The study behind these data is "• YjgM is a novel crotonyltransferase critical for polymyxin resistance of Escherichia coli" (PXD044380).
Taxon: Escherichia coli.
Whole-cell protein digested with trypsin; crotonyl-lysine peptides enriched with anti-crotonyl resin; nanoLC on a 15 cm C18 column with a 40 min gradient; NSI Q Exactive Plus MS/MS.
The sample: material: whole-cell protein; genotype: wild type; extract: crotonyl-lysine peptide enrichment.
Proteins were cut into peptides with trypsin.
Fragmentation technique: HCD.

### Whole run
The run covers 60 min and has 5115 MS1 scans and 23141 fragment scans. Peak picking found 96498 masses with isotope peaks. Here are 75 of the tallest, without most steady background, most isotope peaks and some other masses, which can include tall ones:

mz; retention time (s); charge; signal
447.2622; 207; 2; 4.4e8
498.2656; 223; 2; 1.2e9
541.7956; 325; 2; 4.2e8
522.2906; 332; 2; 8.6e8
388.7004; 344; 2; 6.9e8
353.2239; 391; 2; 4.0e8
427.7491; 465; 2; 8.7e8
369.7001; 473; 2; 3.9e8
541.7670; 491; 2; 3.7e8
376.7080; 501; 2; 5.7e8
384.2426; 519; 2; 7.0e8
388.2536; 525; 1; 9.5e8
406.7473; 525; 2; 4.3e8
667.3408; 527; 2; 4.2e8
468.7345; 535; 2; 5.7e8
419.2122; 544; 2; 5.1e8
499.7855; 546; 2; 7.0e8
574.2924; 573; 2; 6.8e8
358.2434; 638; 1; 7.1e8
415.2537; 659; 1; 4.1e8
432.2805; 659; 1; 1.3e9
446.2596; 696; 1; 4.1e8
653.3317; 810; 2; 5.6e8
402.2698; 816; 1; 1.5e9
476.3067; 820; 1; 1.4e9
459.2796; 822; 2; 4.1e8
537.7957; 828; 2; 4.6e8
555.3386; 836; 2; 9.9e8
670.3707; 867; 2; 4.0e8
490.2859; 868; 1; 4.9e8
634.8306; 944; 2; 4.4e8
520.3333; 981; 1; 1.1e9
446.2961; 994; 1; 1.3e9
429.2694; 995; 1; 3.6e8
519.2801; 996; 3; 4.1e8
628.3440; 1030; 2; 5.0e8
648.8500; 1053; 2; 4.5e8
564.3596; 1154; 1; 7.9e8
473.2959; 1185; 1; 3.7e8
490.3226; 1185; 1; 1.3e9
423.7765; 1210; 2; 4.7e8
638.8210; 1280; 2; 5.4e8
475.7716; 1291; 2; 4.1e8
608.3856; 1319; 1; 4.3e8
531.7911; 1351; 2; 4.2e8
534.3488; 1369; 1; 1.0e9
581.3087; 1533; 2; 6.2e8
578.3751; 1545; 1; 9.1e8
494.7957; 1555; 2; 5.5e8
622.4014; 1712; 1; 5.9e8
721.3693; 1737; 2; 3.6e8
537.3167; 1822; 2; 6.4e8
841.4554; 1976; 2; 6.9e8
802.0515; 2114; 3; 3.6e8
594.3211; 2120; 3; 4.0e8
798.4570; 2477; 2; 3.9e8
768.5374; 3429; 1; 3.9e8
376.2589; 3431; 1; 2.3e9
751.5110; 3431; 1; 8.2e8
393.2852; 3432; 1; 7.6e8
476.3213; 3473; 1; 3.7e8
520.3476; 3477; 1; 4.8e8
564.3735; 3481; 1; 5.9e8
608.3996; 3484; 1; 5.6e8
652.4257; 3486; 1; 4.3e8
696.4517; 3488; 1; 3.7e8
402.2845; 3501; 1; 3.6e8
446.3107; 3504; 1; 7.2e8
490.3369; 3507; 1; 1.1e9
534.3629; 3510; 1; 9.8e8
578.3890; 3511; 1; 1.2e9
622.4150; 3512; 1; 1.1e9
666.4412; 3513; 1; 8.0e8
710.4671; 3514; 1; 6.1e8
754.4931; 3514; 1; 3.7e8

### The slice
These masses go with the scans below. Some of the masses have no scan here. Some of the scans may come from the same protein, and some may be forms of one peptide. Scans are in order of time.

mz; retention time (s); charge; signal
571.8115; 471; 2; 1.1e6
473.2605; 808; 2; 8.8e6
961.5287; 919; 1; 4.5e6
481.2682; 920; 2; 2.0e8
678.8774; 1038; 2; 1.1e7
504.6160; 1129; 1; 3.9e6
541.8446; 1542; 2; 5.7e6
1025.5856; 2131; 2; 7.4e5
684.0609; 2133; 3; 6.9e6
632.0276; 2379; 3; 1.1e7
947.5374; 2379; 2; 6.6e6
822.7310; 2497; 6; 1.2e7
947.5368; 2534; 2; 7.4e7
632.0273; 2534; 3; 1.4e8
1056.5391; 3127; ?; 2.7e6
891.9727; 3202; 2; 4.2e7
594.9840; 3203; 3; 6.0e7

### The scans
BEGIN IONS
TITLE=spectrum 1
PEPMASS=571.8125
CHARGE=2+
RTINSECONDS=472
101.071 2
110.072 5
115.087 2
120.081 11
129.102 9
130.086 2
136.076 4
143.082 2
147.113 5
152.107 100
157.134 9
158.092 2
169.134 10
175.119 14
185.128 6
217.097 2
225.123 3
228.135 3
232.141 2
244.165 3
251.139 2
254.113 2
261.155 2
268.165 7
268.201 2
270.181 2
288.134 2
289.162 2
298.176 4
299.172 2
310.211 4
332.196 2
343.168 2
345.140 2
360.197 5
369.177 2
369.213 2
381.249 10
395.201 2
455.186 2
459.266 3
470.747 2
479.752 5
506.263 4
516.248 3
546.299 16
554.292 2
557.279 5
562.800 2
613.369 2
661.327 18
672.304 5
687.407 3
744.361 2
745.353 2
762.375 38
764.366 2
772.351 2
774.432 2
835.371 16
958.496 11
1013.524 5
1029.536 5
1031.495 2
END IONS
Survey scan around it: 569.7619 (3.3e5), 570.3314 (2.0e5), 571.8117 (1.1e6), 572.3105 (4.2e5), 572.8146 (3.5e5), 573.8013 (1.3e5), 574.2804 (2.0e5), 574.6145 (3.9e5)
Assignments: 175.119 = y1+ +R | 289.162 = y2+ +N | 360.197 = y3+ +A | 459.266 = y4+ +V | 546.299 = y5+ +S | 661.327 = y6+ +D | 762.375 = y7+ +T | 958.496 = y8+ +K[+68.0262] | 479.752 = y8++ | 1029.536 = y9+ +A | 185.128 = b2+ +LA | 381.249 = b3+ +K[+68.0262] | 158.092 = y1-NH3+ | 744.361 = y7-H2O+ | 745.353 = y7-NH3+ | 470.747 = y8-H2O++ | 506.263 = y9-H2O++ | 157.134 = a2+ | 369.213 = int(AK[+68.0262]T)
Possible sequences:
1. LAK[+68.0262]TDSVANR | fairly high, 90%
From: Large ribosomal subunit protein bL17 (rplQ, P0AG46)

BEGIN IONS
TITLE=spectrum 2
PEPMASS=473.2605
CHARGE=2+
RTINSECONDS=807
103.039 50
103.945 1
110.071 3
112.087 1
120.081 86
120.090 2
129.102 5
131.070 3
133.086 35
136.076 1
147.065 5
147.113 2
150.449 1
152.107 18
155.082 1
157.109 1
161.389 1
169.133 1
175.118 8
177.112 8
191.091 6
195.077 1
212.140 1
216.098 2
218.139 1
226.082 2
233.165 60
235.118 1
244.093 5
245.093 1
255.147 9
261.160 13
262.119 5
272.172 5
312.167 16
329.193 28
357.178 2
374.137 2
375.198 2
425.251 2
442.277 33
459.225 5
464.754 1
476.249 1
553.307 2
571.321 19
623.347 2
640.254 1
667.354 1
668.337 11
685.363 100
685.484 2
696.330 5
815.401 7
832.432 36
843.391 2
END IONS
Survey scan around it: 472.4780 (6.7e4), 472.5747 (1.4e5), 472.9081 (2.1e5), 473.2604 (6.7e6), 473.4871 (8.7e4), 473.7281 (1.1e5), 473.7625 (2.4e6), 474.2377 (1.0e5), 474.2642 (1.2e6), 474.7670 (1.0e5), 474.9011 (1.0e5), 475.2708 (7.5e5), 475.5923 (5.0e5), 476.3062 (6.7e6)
Assignments: 175.118 = y1+ +R | 272.172 = y2+ +P | 329.193 = y3+ +G | 442.277 = y4+ +L | 571.321 = y5+ +E | 685.363 = y6+ +N | 832.432 = y7+ +F | 261.160 = b2+ +LF | 157.109 = y1-H2O+ | 255.147 = y2-NH3+ | 312.167 = y3-NH3+ | 425.251 = y4-NH3+ | 553.307 = y5-H2O+ | 667.354 = y6-H2O+ | 668.337 = y6-NH3+ | 815.401 = y7-NH3+ | 233.165 = a2+ | 155.082 = int(GP) | 216.098 = int(NE-CO) | 226.082 = int(NE-H2O) | 244.093 = int(NE) | 262.119 = int(FN) | 357.178 = int(NEL) | 112.087 = imm. R-NH3 | 120.081 = imm. F
Possible sequences:
1. LFNELGPR | high, 99%
From: Large ribosomal subunit protein bL17 (rplQ, P0AG46)

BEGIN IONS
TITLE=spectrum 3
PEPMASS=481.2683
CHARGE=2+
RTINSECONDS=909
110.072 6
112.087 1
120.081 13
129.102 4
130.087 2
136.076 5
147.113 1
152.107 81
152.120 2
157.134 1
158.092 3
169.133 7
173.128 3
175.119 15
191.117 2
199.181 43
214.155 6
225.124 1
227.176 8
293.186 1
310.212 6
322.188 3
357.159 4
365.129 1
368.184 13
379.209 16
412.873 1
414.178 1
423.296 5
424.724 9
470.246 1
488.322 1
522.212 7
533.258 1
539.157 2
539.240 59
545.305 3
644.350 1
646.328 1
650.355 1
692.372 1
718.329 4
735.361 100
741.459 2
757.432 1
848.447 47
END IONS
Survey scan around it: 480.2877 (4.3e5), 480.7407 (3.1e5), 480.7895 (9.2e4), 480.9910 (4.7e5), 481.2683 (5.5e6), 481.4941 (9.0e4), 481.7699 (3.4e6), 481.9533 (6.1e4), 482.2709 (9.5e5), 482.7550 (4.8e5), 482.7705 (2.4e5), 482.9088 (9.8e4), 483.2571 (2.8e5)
Assignments: 175.119 = y1+ +R | 322.188 = y2+ +F | 379.209 = y3+ +G | 539.240 = y4+ +C[+57.0215] | 735.361 = y5+ +K[+68.0262] | 368.184 = y5++ | 848.447 = y6+ +L | 424.724 = y6++ | 227.176 = b2+ +IL | 423.296 = b3+ +K[+68.0262] | 158.092 = y1-NH3+ | 522.212 = y4-NH3+ | 718.329 = y5-NH3+ | 199.181 = a2+ | 310.212 = int(LK[+68.0262]) | 357.159 = int(K[+68.0262]C[+57.0215]) | 365.129 = int(C[+57.0215]GF) | 414.178 = int(K[+68.0262]C[+57.0215]G) | 470.246 = int(LK[+68.0262]C[+57.0215]) | 112.087 = imm. R-NH3 | 120.081 = imm. F
Possible sequences:
1. ILK[+68.0262]C[+57.0215]GFR | high, 99%
From: Large ribosomal subunit protein bL17 (rplQ, P0AG46)

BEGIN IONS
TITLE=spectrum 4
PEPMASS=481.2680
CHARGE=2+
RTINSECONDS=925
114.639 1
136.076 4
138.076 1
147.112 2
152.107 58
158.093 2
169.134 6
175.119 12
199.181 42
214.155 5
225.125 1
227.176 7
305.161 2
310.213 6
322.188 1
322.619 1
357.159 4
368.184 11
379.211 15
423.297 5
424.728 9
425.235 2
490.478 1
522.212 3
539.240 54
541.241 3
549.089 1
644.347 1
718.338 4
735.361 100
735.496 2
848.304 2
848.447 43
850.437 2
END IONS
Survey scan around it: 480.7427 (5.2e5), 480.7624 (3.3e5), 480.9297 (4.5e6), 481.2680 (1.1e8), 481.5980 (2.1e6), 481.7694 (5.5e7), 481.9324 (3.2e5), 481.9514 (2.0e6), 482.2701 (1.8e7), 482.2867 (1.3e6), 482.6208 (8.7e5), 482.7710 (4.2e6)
Same precursor as scan 3 and at about the same time. Shared peaks include that scan's y1+, y2+, y3+, y4+, y5+, y5++, y6+ and y6++.
Assignments: 175.119 = y1+ +R | 322.188 = y2+ +F | 379.211 = y3+ +G | 539.240 = y4+ +C[+57.0215] | 735.361 = y5+ +K[+68.0262] | 368.184 = y5++ | 848.447 = y6+ +L | 424.728 = y6++ | 227.176 = b2+ +IL | 423.297 = b3+ +K[+68.0262] | 158.093 = y1-NH3+ | 305.161 = y2-NH3+ | 522.212 = y4-NH3+ | 718.338 = y5-NH3+ | 199.181 = a2+ | 310.213 = int(LK[+68.0262]) | 357.159 = int(K[+68.0262]C[+57.0215])
Possible sequences:
1. ILK[+68.0262]C[+57.0215]GFR | high, 99%
From: Large ribosomal subunit protein bL17 (rplQ, P0AG46)

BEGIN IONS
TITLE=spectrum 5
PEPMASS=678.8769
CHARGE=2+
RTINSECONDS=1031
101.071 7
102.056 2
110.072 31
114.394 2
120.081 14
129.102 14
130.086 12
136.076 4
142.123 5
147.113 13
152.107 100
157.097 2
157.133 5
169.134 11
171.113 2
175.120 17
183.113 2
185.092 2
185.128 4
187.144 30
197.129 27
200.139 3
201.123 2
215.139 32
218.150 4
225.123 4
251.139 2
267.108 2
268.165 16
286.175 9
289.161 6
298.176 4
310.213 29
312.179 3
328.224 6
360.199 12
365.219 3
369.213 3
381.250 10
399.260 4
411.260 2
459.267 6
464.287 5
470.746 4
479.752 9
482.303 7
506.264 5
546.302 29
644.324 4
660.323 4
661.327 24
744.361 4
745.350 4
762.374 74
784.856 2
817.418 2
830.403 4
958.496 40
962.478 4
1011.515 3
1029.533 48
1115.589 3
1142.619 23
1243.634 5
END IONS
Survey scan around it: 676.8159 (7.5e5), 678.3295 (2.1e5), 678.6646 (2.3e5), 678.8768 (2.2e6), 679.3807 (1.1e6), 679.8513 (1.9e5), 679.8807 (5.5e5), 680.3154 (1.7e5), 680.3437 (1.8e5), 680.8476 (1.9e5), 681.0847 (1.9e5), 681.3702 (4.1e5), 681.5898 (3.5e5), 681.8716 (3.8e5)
Against scan 1, the neutral mass is about 214.13 Da heavier. Recurring here: that scan's y3+, y4+, y5+, y6+, y7+, y8+, y8++ and y9+. Moved by the same mass: that scan's b2+ to 399.260 (b4+ here).
Assignments: 175.120 = y1+ +R | 289.161 = y2+ +N | 360.199 = y3+ +A | 459.267 = y4+ +V | 546.302 = y5+ +S | 661.327 = y6+ +D | 762.374 = y7+ +T | 958.496 = y8+ +K[+68.0262] | 479.752 = y8++ | 1029.533 = y9+ +A | 1142.619 = y10+ +L | 215.139 = b2+ +IT | 328.224 = b3+ +L | 399.260 = b4+ +A | 744.361 = y7-H2O+ | 745.350 = y7-NH3+ | 470.746 = y8-H2O++ | 1011.515 = y9-H2O+ | 506.264 = y9-H2O++ | 197.129 = b2-H2O+ | 310.213 = b3-H2O+ | 381.250 = b4-H2O+ | 187.144 = a2+ | 157.133 = int(LA-CO) | 171.113 = int(VA) | 185.128 = int(LA) | 268.165 = int(AK[+68.0262]) | 286.175 = int(TLA) | 298.176 = int(K[+68.0262]T) | 369.213 = int(AK[+68.0262]T)
Possible sequences:
1. ITLAK[+68.0262]TDSVANR | fairly high, 90%
From: Large ribosomal subunit protein bL17 (rplQ, P0AG46)

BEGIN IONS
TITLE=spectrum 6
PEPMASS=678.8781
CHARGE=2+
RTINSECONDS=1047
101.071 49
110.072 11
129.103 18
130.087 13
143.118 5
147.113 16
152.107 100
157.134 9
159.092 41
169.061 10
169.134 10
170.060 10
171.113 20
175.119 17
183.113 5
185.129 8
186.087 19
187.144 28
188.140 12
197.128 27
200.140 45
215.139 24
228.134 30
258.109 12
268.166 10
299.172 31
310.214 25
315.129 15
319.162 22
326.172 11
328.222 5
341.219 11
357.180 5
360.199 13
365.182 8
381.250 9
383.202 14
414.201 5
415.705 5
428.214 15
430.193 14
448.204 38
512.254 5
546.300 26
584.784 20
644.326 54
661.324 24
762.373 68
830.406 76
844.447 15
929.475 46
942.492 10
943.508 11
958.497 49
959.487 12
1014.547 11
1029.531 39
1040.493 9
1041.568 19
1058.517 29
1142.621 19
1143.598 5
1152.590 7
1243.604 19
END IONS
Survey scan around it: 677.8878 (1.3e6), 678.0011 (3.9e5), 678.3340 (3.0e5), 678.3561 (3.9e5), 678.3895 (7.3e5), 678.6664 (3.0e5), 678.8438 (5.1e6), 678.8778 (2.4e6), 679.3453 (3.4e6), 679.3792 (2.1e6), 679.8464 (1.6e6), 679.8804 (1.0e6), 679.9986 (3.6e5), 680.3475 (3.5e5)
Same precursor as scan 5 and at about the same time. Shared peaks include that scan's y1+, y3+, y5+, y6+, y7+, y8+, y9+ and y10+.
Assignments: 175.119 = y1+ +R | 360.199 = y3+ +AN | 546.300 = y5+ +SV | 661.324 = y6+ +D | 762.373 = y7+ +T | 958.497 = y8+ +K[+68.0262] | 1029.531 = y9+ +A | 1142.621 = y10+ +L | 215.139 = b2+ +IT | 328.222 = b3+ +L | 197.128 = b2-H2O+ | 310.214 = b3-H2O+ | 381.250 = b4-H2O+ | 187.144 = a2+
Possible sequences:
1. ITLAK[+68.0262]TDSVANR | fairly high, 90%
From: Large ribosomal subunit protein bL17 (rplQ, P0AG46)

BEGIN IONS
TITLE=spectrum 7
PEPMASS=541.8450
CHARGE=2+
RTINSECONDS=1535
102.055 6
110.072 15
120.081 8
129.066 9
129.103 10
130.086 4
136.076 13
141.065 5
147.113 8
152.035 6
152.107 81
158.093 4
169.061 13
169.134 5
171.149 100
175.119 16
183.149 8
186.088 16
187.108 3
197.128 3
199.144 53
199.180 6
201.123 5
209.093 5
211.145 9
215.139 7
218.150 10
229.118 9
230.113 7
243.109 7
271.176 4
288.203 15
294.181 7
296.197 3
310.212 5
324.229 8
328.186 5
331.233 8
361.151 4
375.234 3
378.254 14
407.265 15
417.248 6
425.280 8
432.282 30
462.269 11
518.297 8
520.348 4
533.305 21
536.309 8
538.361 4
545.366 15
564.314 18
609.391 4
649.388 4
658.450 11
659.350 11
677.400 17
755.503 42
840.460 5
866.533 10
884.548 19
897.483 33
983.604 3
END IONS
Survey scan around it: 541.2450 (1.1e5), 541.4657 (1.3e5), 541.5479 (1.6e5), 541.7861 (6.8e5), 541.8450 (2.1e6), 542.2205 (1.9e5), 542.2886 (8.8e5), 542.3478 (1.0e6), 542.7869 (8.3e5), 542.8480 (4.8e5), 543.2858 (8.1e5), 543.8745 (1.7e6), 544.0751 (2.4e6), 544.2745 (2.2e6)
Assignments: 147.113 = y1+ +K | 218.150 = y2+ +A | 331.233 = y3+ +L | 432.282 = y4+ +T | 545.366 = y5+ +I | 658.450 = y6+ +L | 755.503 = y7+ +P | 378.254 = y7++ | 884.548 = y8+ +E | 199.144 = b2+ +VV | 328.186 = b3+ +E | 129.103 = y1-H2O+ | 130.086 = y1-NH3+ | 201.123 = y2-NH3+ | 866.533 = y8-H2O+ | 171.149 = a2+ | 183.149 = int(PL-CO) | 197.128 = int(IT-H2O) | 211.145 = int(PL) | 215.139 = int(IT) | 229.118 = int(VE) | 324.229 = int(PLI) | 538.361 = int(PLITL) | 102.055 = imm. E
Possible sequences:
1. VVEPLITLAK | high, 99%
From: Large ribosomal subunit protein bL17 (rplQ, P0AG46)

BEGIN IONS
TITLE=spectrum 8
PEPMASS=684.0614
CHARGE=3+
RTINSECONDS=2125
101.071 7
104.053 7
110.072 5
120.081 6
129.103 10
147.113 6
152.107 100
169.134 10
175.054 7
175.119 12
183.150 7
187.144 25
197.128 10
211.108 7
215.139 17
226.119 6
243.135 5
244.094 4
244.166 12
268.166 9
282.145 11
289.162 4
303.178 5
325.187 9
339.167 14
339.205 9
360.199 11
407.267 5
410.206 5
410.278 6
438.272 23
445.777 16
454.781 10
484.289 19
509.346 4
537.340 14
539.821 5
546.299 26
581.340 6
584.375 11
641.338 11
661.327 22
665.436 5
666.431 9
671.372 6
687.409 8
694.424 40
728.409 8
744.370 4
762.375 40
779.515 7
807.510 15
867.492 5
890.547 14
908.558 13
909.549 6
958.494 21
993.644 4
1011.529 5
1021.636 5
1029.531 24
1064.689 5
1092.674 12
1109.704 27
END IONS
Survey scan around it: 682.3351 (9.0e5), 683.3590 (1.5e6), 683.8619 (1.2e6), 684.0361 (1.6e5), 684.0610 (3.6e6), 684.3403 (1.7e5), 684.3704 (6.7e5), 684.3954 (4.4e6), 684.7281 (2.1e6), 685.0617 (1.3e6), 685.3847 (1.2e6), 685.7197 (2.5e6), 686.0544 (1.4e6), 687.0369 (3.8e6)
Compared with scan 6, this peptide measures about 693.42 Da heavier. Recurring here: scan 6's y1+, y3+, y5+, y6+, y7+, y8+ and y9+. Moved by the same mass: scan 6's b2+ to 908.558 (b8+ here), b3+ to 1021.636 (b9+ here).
Assignments: 175.119 = y1+ +R | 289.162 = y2+ +N | 360.199 = y3+ +A | 546.299 = y5+ +SV | 661.327 = y6+ +D | 762.375 = y7+ +T | 958.494 = y8+ +K[+68.0262] | 1029.531 = y9+ +A | 484.289 = b4+ | 581.340 = b5+ +P | 694.424 = b6+ +L | 807.510 = b7+ +I | 908.558 = b8+ +T | 454.781 = b8++ | 1021.636 = b9+ +L | 1092.674 = b10+ +A | 744.370 = y7-H2O+ | 1011.529 = y9-H2O+ | 120.081 = b2-NH3++ | 339.205 = b6-NH3++ | 890.547 = b8-H2O+ | 445.777 = b8-H2O++ | 666.431 = a6+ | 779.515 = a7+ | 993.644 = a9+ | 1064.689 = a10+ | 187.144 = int(IT-CO) | 197.128 = int(IT-H2O) | 215.139 = int(IT) | 268.166 = int(AK[+68.0262])
Possible sequences:
1. RVVEPLITLAK[+68.0262]TDSVANR | high, 99%
From: Large ribosomal subunit protein bL17 (rplQ, P0AG46)

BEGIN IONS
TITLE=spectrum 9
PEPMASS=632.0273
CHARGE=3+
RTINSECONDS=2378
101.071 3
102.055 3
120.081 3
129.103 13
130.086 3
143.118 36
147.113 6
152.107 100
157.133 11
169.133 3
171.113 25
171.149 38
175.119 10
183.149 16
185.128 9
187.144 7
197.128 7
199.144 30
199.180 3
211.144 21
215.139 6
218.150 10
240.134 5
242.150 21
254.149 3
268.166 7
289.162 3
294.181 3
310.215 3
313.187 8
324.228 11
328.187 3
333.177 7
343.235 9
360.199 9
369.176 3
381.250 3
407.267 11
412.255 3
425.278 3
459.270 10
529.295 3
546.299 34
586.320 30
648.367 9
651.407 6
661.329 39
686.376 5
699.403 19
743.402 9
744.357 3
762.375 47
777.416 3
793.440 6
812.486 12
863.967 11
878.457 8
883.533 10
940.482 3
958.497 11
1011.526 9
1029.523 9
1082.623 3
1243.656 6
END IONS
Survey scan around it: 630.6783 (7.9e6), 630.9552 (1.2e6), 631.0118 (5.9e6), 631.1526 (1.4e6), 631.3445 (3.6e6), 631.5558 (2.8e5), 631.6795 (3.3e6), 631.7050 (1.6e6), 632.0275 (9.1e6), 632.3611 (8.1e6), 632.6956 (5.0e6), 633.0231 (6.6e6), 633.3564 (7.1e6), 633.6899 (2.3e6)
Against scan 8, this peptide measures about 156.10 Da lighter. Recurring here: scan 8's y1+, y2+, y3+, y5+, y6+, y7+ and y8+. Moved by the same mass: that scan's b4+ to 328.187 (b3+ here), b7+ to 651.407 (b6+ here).
Assignments: 175.119 = y1+ +R | 289.162 = y2+ +N | 360.199 = y3+ +A | 459.270 = y4+ +V | 546.299 = y5+ +S | 661.329 = y6+ +D | 762.375 = y7+ +T | 958.497 = y8+ +K[+68.0262] | 1243.656 = y11+ +TLA | 199.144 = b2+ +VV | 328.187 = b3+ +E | 651.407 = b6+ +PLI | 744.357 = y7-H2O+ | 940.482 = y8-H2O+ | 1011.526 = y9-H2O+ | 171.149 = a2+ | 324.228 = int(PLI) | 381.250 = int(LAK[+68.0262]) | 425.278 = int(PLIT) | 102.055 = imm. E
Possible sequences:
1. VVEPLITLAK[+68.0262]TDSVANR | high, 99%
From: Large ribosomal subunit protein bL17 (rplQ, P0AG46)

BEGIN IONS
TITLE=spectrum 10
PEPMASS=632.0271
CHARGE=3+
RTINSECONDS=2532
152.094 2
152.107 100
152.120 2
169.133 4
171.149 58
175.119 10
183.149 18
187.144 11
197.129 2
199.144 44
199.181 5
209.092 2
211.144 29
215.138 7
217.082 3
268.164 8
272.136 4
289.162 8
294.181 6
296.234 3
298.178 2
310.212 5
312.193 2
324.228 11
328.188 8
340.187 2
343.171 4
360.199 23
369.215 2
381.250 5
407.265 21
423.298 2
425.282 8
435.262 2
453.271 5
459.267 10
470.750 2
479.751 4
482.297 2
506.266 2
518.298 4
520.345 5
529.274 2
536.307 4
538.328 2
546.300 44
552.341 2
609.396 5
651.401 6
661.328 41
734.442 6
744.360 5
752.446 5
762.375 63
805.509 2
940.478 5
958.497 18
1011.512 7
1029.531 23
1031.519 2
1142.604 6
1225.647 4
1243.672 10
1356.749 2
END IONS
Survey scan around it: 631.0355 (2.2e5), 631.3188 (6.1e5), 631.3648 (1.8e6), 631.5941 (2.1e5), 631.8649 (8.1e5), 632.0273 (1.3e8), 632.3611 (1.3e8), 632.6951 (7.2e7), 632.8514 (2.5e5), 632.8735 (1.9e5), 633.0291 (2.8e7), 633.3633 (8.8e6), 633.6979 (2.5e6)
The same precursor as scan 9, but 3 min later. Recurring here: that scan's y2+, y3+, y4+, y5+, y6+, y7+, y8+ and y11+.
Assignments: 175.119 = y1+ +R | 289.162 = y2+ +N | 360.199 = y3+ +A | 459.267 = y4+ +V | 546.300 = y5+ +S | 661.328 = y6+ +D | 762.375 = y7+ +T | 958.497 = y8+ +K[+68.0262] | 479.751 = y8++ | 1029.531 = y9+ +A | 1243.672 = y11+ +TL | 1356.749 = y12+ +I | 199.144 = b2+ +VV | 328.188 = b3+ +E | 538.328 = b5+ +PL | 651.401 = b6+ +I | 272.136 = y2-NH3+ | 343.171 = y3-NH3+ | 529.274 = y5-NH3+ | 744.360 = y7-H2O+ | 940.478 = y8-H2O+ | 470.750 = y8-H2O++ | 1011.512 = y9-H2O+ | 506.266 = y9-H2O++ | 1225.647 = y11-H2O+ | 734.442 = b7-H2O+ | 171.149 = a2+ | 183.149 = int(PL-CO) | 187.144 = int(IT-CO) | 197.129 = int(IT-H2O) | 211.144 = int(PL) | 215.138 = int(IT) | 217.082 = int(TD) | 268.164 = int(AK[+68.0262]) | 298.178 = int(K[+68.0262]T) | 324.228 = int(PLI) | 340.187 = int(EPL) | 369.215 = int(AK[+68.0262]T) | 381.250 = int(LAK[+68.0262]) | 453.271 = int(EPLI) | 482.297 = int(TLAK[+68.0262]) | 609.396 = int(PLITLA)
Possible sequences:
1. VVEPLITLAK[+68.0262]TDSVANR | high, 99%
From: Large ribosomal subunit protein bL17 (rplQ, P0AG46)

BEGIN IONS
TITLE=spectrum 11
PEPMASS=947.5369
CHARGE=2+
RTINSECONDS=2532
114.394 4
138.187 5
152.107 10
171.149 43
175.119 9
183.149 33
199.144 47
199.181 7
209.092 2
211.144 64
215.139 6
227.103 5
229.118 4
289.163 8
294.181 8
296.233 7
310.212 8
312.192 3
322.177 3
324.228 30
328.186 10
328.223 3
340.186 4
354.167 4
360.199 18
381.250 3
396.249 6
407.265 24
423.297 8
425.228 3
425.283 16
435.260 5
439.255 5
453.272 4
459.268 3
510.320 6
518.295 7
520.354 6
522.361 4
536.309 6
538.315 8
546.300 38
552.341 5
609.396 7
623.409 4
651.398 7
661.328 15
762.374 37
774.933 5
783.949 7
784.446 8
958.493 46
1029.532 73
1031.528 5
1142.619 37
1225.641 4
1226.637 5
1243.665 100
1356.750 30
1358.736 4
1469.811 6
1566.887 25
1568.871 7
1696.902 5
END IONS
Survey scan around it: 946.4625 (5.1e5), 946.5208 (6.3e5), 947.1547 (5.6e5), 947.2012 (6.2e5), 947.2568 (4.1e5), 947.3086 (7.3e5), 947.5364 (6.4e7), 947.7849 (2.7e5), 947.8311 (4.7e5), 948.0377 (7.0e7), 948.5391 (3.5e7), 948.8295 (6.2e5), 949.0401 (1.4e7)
Same neutral mass as scan 10, at another charge and at about the same time. The peaks in common include that scan's y4+, y5+, y6+, y7+, y8+, y9+, y11+ and y12+.
Assignments: 175.119 = y1+ +R | 289.163 = y2+ +N | 360.199 = y3+ +A | 459.268 = y4+ +V | 546.300 = y5+ +S | 661.328 = y6+ +D | 762.374 = y7+ +T | 958.493 = y8+ +K[+68.0262] | 1029.532 = y9+ +A | 1142.619 = y10+ +L | 1243.665 = y11+ +T | 1356.750 = y12+ +I | 1566.887 = y14+ +PL | 783.949 = y14++ | 199.144 = b2+ +VV | 328.186 = b3+ +E | 1226.637 = y11-NH3+ | 171.149 = a2+ | 183.149 = int(PL-CO) | 209.092 = int(EP-H2O) | 211.144 = int(PL) | 215.139 = int(IT) | 227.103 = int(EP) | 229.118 = int(VE) | 310.212 = int(LIT-H2O) | 322.177 = int(EPL-H2O) | 324.228 = int(PLI) | 328.223 = int(LIT) | 340.186 = int(EPL) | 381.250 = int(LAK[+68.0262]) | 439.255 = int(VEPL) | 453.272 = int(EPLI) | 609.396 = int(PLITLA) | 784.446 = y14++ isotope
Possible sequences:
1. VVEPLITLAK[+68.0262]TDSVANR | high, 99%
From: Large ribosomal subunit protein bL17 (rplQ, P0AG46)

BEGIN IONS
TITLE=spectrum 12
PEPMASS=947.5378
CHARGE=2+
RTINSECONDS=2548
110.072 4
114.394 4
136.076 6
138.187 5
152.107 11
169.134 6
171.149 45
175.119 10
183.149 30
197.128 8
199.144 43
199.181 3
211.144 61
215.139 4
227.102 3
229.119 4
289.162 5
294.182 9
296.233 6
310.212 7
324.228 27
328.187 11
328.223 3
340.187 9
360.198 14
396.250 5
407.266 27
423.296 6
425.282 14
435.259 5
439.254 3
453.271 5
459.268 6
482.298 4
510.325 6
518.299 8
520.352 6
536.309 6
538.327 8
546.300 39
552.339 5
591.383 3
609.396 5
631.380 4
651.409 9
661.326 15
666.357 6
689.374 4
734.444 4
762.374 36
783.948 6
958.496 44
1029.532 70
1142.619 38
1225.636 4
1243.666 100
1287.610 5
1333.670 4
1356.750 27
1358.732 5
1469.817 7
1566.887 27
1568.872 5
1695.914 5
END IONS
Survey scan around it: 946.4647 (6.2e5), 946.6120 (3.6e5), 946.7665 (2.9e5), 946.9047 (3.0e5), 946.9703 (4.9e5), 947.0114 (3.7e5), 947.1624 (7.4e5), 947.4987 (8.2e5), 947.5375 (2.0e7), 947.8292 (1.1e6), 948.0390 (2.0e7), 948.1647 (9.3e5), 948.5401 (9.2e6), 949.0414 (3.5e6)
Same neutral mass as scan 9, at another charge, but 3 min later. Shared peaks include that scan's y2+, y3+, y4+, y5+, y6+, y7+, y8+ and y11+.
Assignments: 175.119 = y1+ +R | 289.162 = y2+ +N | 360.198 = y3+ +A | 459.268 = y4+ +V | 546.300 = y5+ +S | 661.326 = y6+ +D | 762.374 = y7+ +T | 958.496 = y8+ +K[+68.0262] | 1029.532 = y9+ +A | 1142.619 = y10+ +L | 1243.666 = y11+ +T | 1356.750 = y12+ +I | 1566.887 = y14+ +PL | 783.948 = y14++ | 1695.914 = y15+ +E | 199.144 = b2+ +VV | 328.187 = b3+ +E | 538.327 = b5+ +PL | 651.409 = b6+ +I | 734.444 = b7-H2O+ | 171.149 = a2+ | 183.149 = int(PL-CO) | 197.128 = int(IT-H2O) | 211.144 = int(PL) | 215.139 = int(IT) | 227.102 = int(EP) | 229.119 = int(VE) | 310.212 = int(LIT-H2O) | 324.228 = int(PLI) | 328.223 = int(LIT) | 340.187 = int(EPL) | 439.254 = int(VEPL) | 453.271 = int(EPLI) | 482.298 = int(TLAK[+68.0262]) | 609.396 = int(PLITLA)
Possible sequences:
1. VVEPLITLAK[+68.0262]TDSVANR | high, 99%
From: Large ribosomal subunit protein bL17 (rplQ, P0AG46)

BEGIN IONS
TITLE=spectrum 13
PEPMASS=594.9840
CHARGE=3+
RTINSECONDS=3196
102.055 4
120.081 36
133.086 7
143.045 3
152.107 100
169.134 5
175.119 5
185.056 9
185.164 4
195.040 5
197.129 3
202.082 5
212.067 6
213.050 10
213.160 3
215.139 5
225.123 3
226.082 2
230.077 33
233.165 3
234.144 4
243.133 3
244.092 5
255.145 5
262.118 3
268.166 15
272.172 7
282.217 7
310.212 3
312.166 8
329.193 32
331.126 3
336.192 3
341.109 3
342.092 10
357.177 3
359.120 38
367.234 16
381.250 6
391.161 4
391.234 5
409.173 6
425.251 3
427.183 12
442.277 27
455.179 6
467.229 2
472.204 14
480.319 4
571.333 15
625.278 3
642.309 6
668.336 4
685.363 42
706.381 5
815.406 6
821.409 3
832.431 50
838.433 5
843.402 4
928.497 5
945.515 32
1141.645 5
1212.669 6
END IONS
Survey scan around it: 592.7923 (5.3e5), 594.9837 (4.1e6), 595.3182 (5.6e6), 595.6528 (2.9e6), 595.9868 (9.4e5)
Against scan 2, the neutral mass is about 837.42 Da heavier. Recurring here: that scan's y1+, y2+, y3+, y4+, y6+ and y7+.
Assignments: 175.119 = y1+ +R | 272.172 = y2+ +P | 329.193 = y3+ +G | 442.277 = y4+ +L | 685.363 = y6+ +NE | 832.431 = y7+ +F | 945.515 = y8+ +L | 1141.645 = y9+ +K[+68.0262] | 1212.669 = y10+ +A | 230.077 = b2+ +DN | 359.120 = b3+ +E | 472.204 = b4+ +I | 642.309 = b6+ +VA | 838.433 = b7+ +K[+68.0262] | 255.145 = y2-NH3+ | 312.166 = y3-NH3+ | 425.251 = y4-NH3+ | 668.336 = y6-NH3+ | 815.406 = y7-NH3+ | 928.497 = y8-NH3+ | 212.067 = b2-H2O+ | 213.050 = b2-NH3+ | 341.109 = b3-H2O+ | 342.092 = b3-NH3+ | 455.179 = b4-NH3+ | 625.278 = b6-NH3+ | 821.409 = b7-NH3+ | 202.082 = a2+ | 331.126 = a3+ | 185.164 = int(IV-CO) | 213.160 = int(IV) | 215.139 = int(EI-CO) | 225.123 = int(EI-H2O) | 226.082 = int(NE-H2O) | 243.133 = int(EI) | 244.092 = int(NE) | 262.118 = int(FN) | 268.166 = int(AK[+68.0262]) | 282.217 = int(K[+68.0262]L-CO) | 310.212 = int(K[+68.0262]L) | 357.177 = int(NEI) | 367.234 = int(VAK[+68.0262]) | 381.250 = int(AK[+68.0262]L) | 391.161 = int(FNE) | 480.319 = int(IVAK[+68.0262]) | 102.055 = imm. E | 120.081 = imm. F
Possible sequences:
1. DNEIVAK[+68.0262]LFNELGPR | high, 99%
From: Large ribosomal subunit protein bL17 (rplQ, P0AG46)

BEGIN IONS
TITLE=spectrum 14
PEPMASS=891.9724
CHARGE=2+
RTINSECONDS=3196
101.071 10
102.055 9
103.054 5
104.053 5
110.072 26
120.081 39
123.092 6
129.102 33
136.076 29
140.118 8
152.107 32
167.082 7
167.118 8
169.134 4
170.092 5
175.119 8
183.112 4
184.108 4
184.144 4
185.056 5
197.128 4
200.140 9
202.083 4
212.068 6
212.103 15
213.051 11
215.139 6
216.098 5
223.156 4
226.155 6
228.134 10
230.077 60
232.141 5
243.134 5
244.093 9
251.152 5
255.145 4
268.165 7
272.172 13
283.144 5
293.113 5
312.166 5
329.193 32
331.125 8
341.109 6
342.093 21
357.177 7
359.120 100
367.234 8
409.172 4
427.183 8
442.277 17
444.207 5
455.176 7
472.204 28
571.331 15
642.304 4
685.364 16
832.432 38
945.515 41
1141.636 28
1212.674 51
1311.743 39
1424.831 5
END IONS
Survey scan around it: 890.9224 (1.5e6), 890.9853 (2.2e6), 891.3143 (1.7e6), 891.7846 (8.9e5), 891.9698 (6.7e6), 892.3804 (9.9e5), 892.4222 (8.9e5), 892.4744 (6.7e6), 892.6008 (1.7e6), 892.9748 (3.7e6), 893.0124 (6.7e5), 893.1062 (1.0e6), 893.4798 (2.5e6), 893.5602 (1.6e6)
The same neutral mass as scan 13, at another charge and at about the same time. Recurring here: that scan's y2+, y3+, y4+, y6+, y7+, y8+, y9+ and y10+.
Assignments: 175.119 = y1+ +R | 272.172 = y2+ +P | 329.193 = y3+ +G | 442.277 = y4+ +L | 685.364 = y6+ +NE | 832.432 = y7+ +F | 945.515 = y8+ +L | 1141.636 = y9+ +K[+68.0262] | 1212.674 = y10+ +A | 1311.743 = y11+ +V | 1424.831 = y12+ +I | 230.077 = b2+ +DN | 359.120 = b3+ +E | 472.204 = b4+ +I | 642.304 = b6+ +VA | 255.145 = y2-NH3+ | 312.166 = y3-NH3+ | 212.068 = b2-H2O+ | 213.051 = b2-NH3+ | 341.109 = b3-H2O+ | 342.093 = b3-NH3+ | 455.176 = b4-NH3+ | 202.083 = a2+ | 331.125 = a3+ | 444.207 = a4+ | 215.139 = int(EI-CO) | 216.098 = int(NE-CO) | 243.134 = int(EI) | 244.093 = int(NE) | 268.165 = int(AK[+68.0262]) | 357.177 = int(NEI) | 367.234 = int(VAK[+68.0262]) | 102.055 = imm. E | 120.081 = imm. F
Possible sequences:
1. DNEIVAK[+68.0262]LFNELGPR | high, 99%
From: Large ribosomal subunit protein bL17 (rplQ, P0AG46)

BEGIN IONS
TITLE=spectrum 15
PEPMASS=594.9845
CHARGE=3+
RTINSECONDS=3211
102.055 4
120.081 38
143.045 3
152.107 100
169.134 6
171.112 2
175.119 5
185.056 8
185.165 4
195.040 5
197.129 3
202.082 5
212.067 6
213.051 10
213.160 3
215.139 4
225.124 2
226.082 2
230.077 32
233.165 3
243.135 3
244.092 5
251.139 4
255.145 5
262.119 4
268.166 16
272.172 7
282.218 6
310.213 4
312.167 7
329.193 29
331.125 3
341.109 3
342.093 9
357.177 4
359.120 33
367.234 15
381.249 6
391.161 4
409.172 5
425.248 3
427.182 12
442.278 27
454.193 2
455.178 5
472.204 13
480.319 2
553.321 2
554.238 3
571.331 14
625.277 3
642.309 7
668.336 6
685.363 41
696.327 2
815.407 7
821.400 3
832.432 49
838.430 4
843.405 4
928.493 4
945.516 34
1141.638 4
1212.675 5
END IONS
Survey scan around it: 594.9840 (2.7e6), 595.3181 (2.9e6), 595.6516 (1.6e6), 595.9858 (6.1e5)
Same neutral mass as scan 14, in a different charge state and at about the same time. Recurring here: scan 14's y2+, y3+, y4+, y6+, y7+, y8+, y9+ and y10+.
Assignments: 175.119 = y1+ +R | 272.172 = y2+ +P | 329.193 = y3+ +G | 442.278 = y4+ +L | 685.363 = y6+ +NE | 832.432 = y7+ +F | 945.516 = y8+ +L | 1141.638 = y9+ +K[+68.0262] | 1212.675 = y10+ +A | 230.077 = b2+ +DN | 359.120 = b3+ +E | 472.204 = b4+ +I | 642.309 = b6+ +VA | 838.430 = b7+ +K[+68.0262] | 255.145 = y2-NH3+ | 312.167 = y3-NH3+ | 425.248 = y4-NH3+ | 668.336 = y6-NH3+ | 815.407 = y7-NH3+ | 928.493 = y8-NH3+ | 212.067 = b2-H2O+ | 213.051 = b2-NH3+ | 341.109 = b3-H2O+ | 342.093 = b3-NH3+ | 454.193 = b4-H2O+ | 455.178 = b4-NH3+ | 625.277 = b6-NH3+ | 821.400 = b7-NH3+ | 202.082 = a2+ | 331.125 = a3+ | 171.112 = int(VA) | 185.165 = int(IV-CO) | 213.160 = int(IV) | 215.139 = int(EI-CO) | 225.124 = int(EI-H2O) | 226.082 = int(NE-H2O) | 243.135 = int(EI) | 244.092 = int(NE) | 262.119 = int(FN) | 268.166 = int(AK[+68.0262]) | 282.218 = int(K[+68.0262]L-CO) | 310.213 = int(K[+68.0262]L) | 357.177 = int(NEI) | 367.234 = int(VAK[+68.0262]) | 381.249 = int(AK[+68.0262]L) | 391.161 = int(FNE) | 480.319 = int(IVAK[+68.0262]) | 102.055 = imm. E | 120.081 = imm. F
Possible sequences:
1. DNEIVAK[+68.0262]LFNELGPR | high, 99%
From: Large ribosomal subunit protein bL17 (rplQ, P0AG46)

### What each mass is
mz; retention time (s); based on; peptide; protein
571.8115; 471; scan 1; LAK[+68.0262]TDSVANR; rplQ
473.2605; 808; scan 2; LFNELGPR; rplQ
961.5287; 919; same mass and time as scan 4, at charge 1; ILK[+68.0262]C[+57.0215]GFR; rplQ
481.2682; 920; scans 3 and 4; ILK[+68.0262]C[+57.0215]GFR; rplQ
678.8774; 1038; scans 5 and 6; ITLAK[+68.0262]TDSVANR; rplQ
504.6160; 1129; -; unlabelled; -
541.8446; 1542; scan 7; VVEPLITLAK; rplQ
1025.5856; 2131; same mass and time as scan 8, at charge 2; RVVEPLITLAK[+68.0262]TDSVANR; rplQ
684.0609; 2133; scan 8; RVVEPLITLAK[+68.0262]TDSVANR; rplQ
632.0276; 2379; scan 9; VVEPLITLAK[+68.0262]TDSVANR; rplQ
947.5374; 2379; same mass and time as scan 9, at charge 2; VVEPLITLAK[+68.0262]TDSVANR; rplQ
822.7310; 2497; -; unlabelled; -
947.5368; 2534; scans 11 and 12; VVEPLITLAK[+68.0262]TDSVANR; rplQ
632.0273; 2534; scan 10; VVEPLITLAK[+68.0262]TDSVANR; rplQ
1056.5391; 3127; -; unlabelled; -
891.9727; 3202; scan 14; DNEIVAK[+68.0262]LFNELGPR; rplQ
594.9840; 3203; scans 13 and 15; DNEIVAK[+68.0262]LFNELGPR; rplQ

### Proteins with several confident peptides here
- Scans 1, 2, 3, 4, 5, 6, 7, 8, 9, 10, 11, 12, 13, 14 and 15: 8 peptides of Large ribosomal subunit protein bL17 (rplQ, P0AG46). These scans cover residues 46-63, 72-86 and 97-103 of its 127 residues.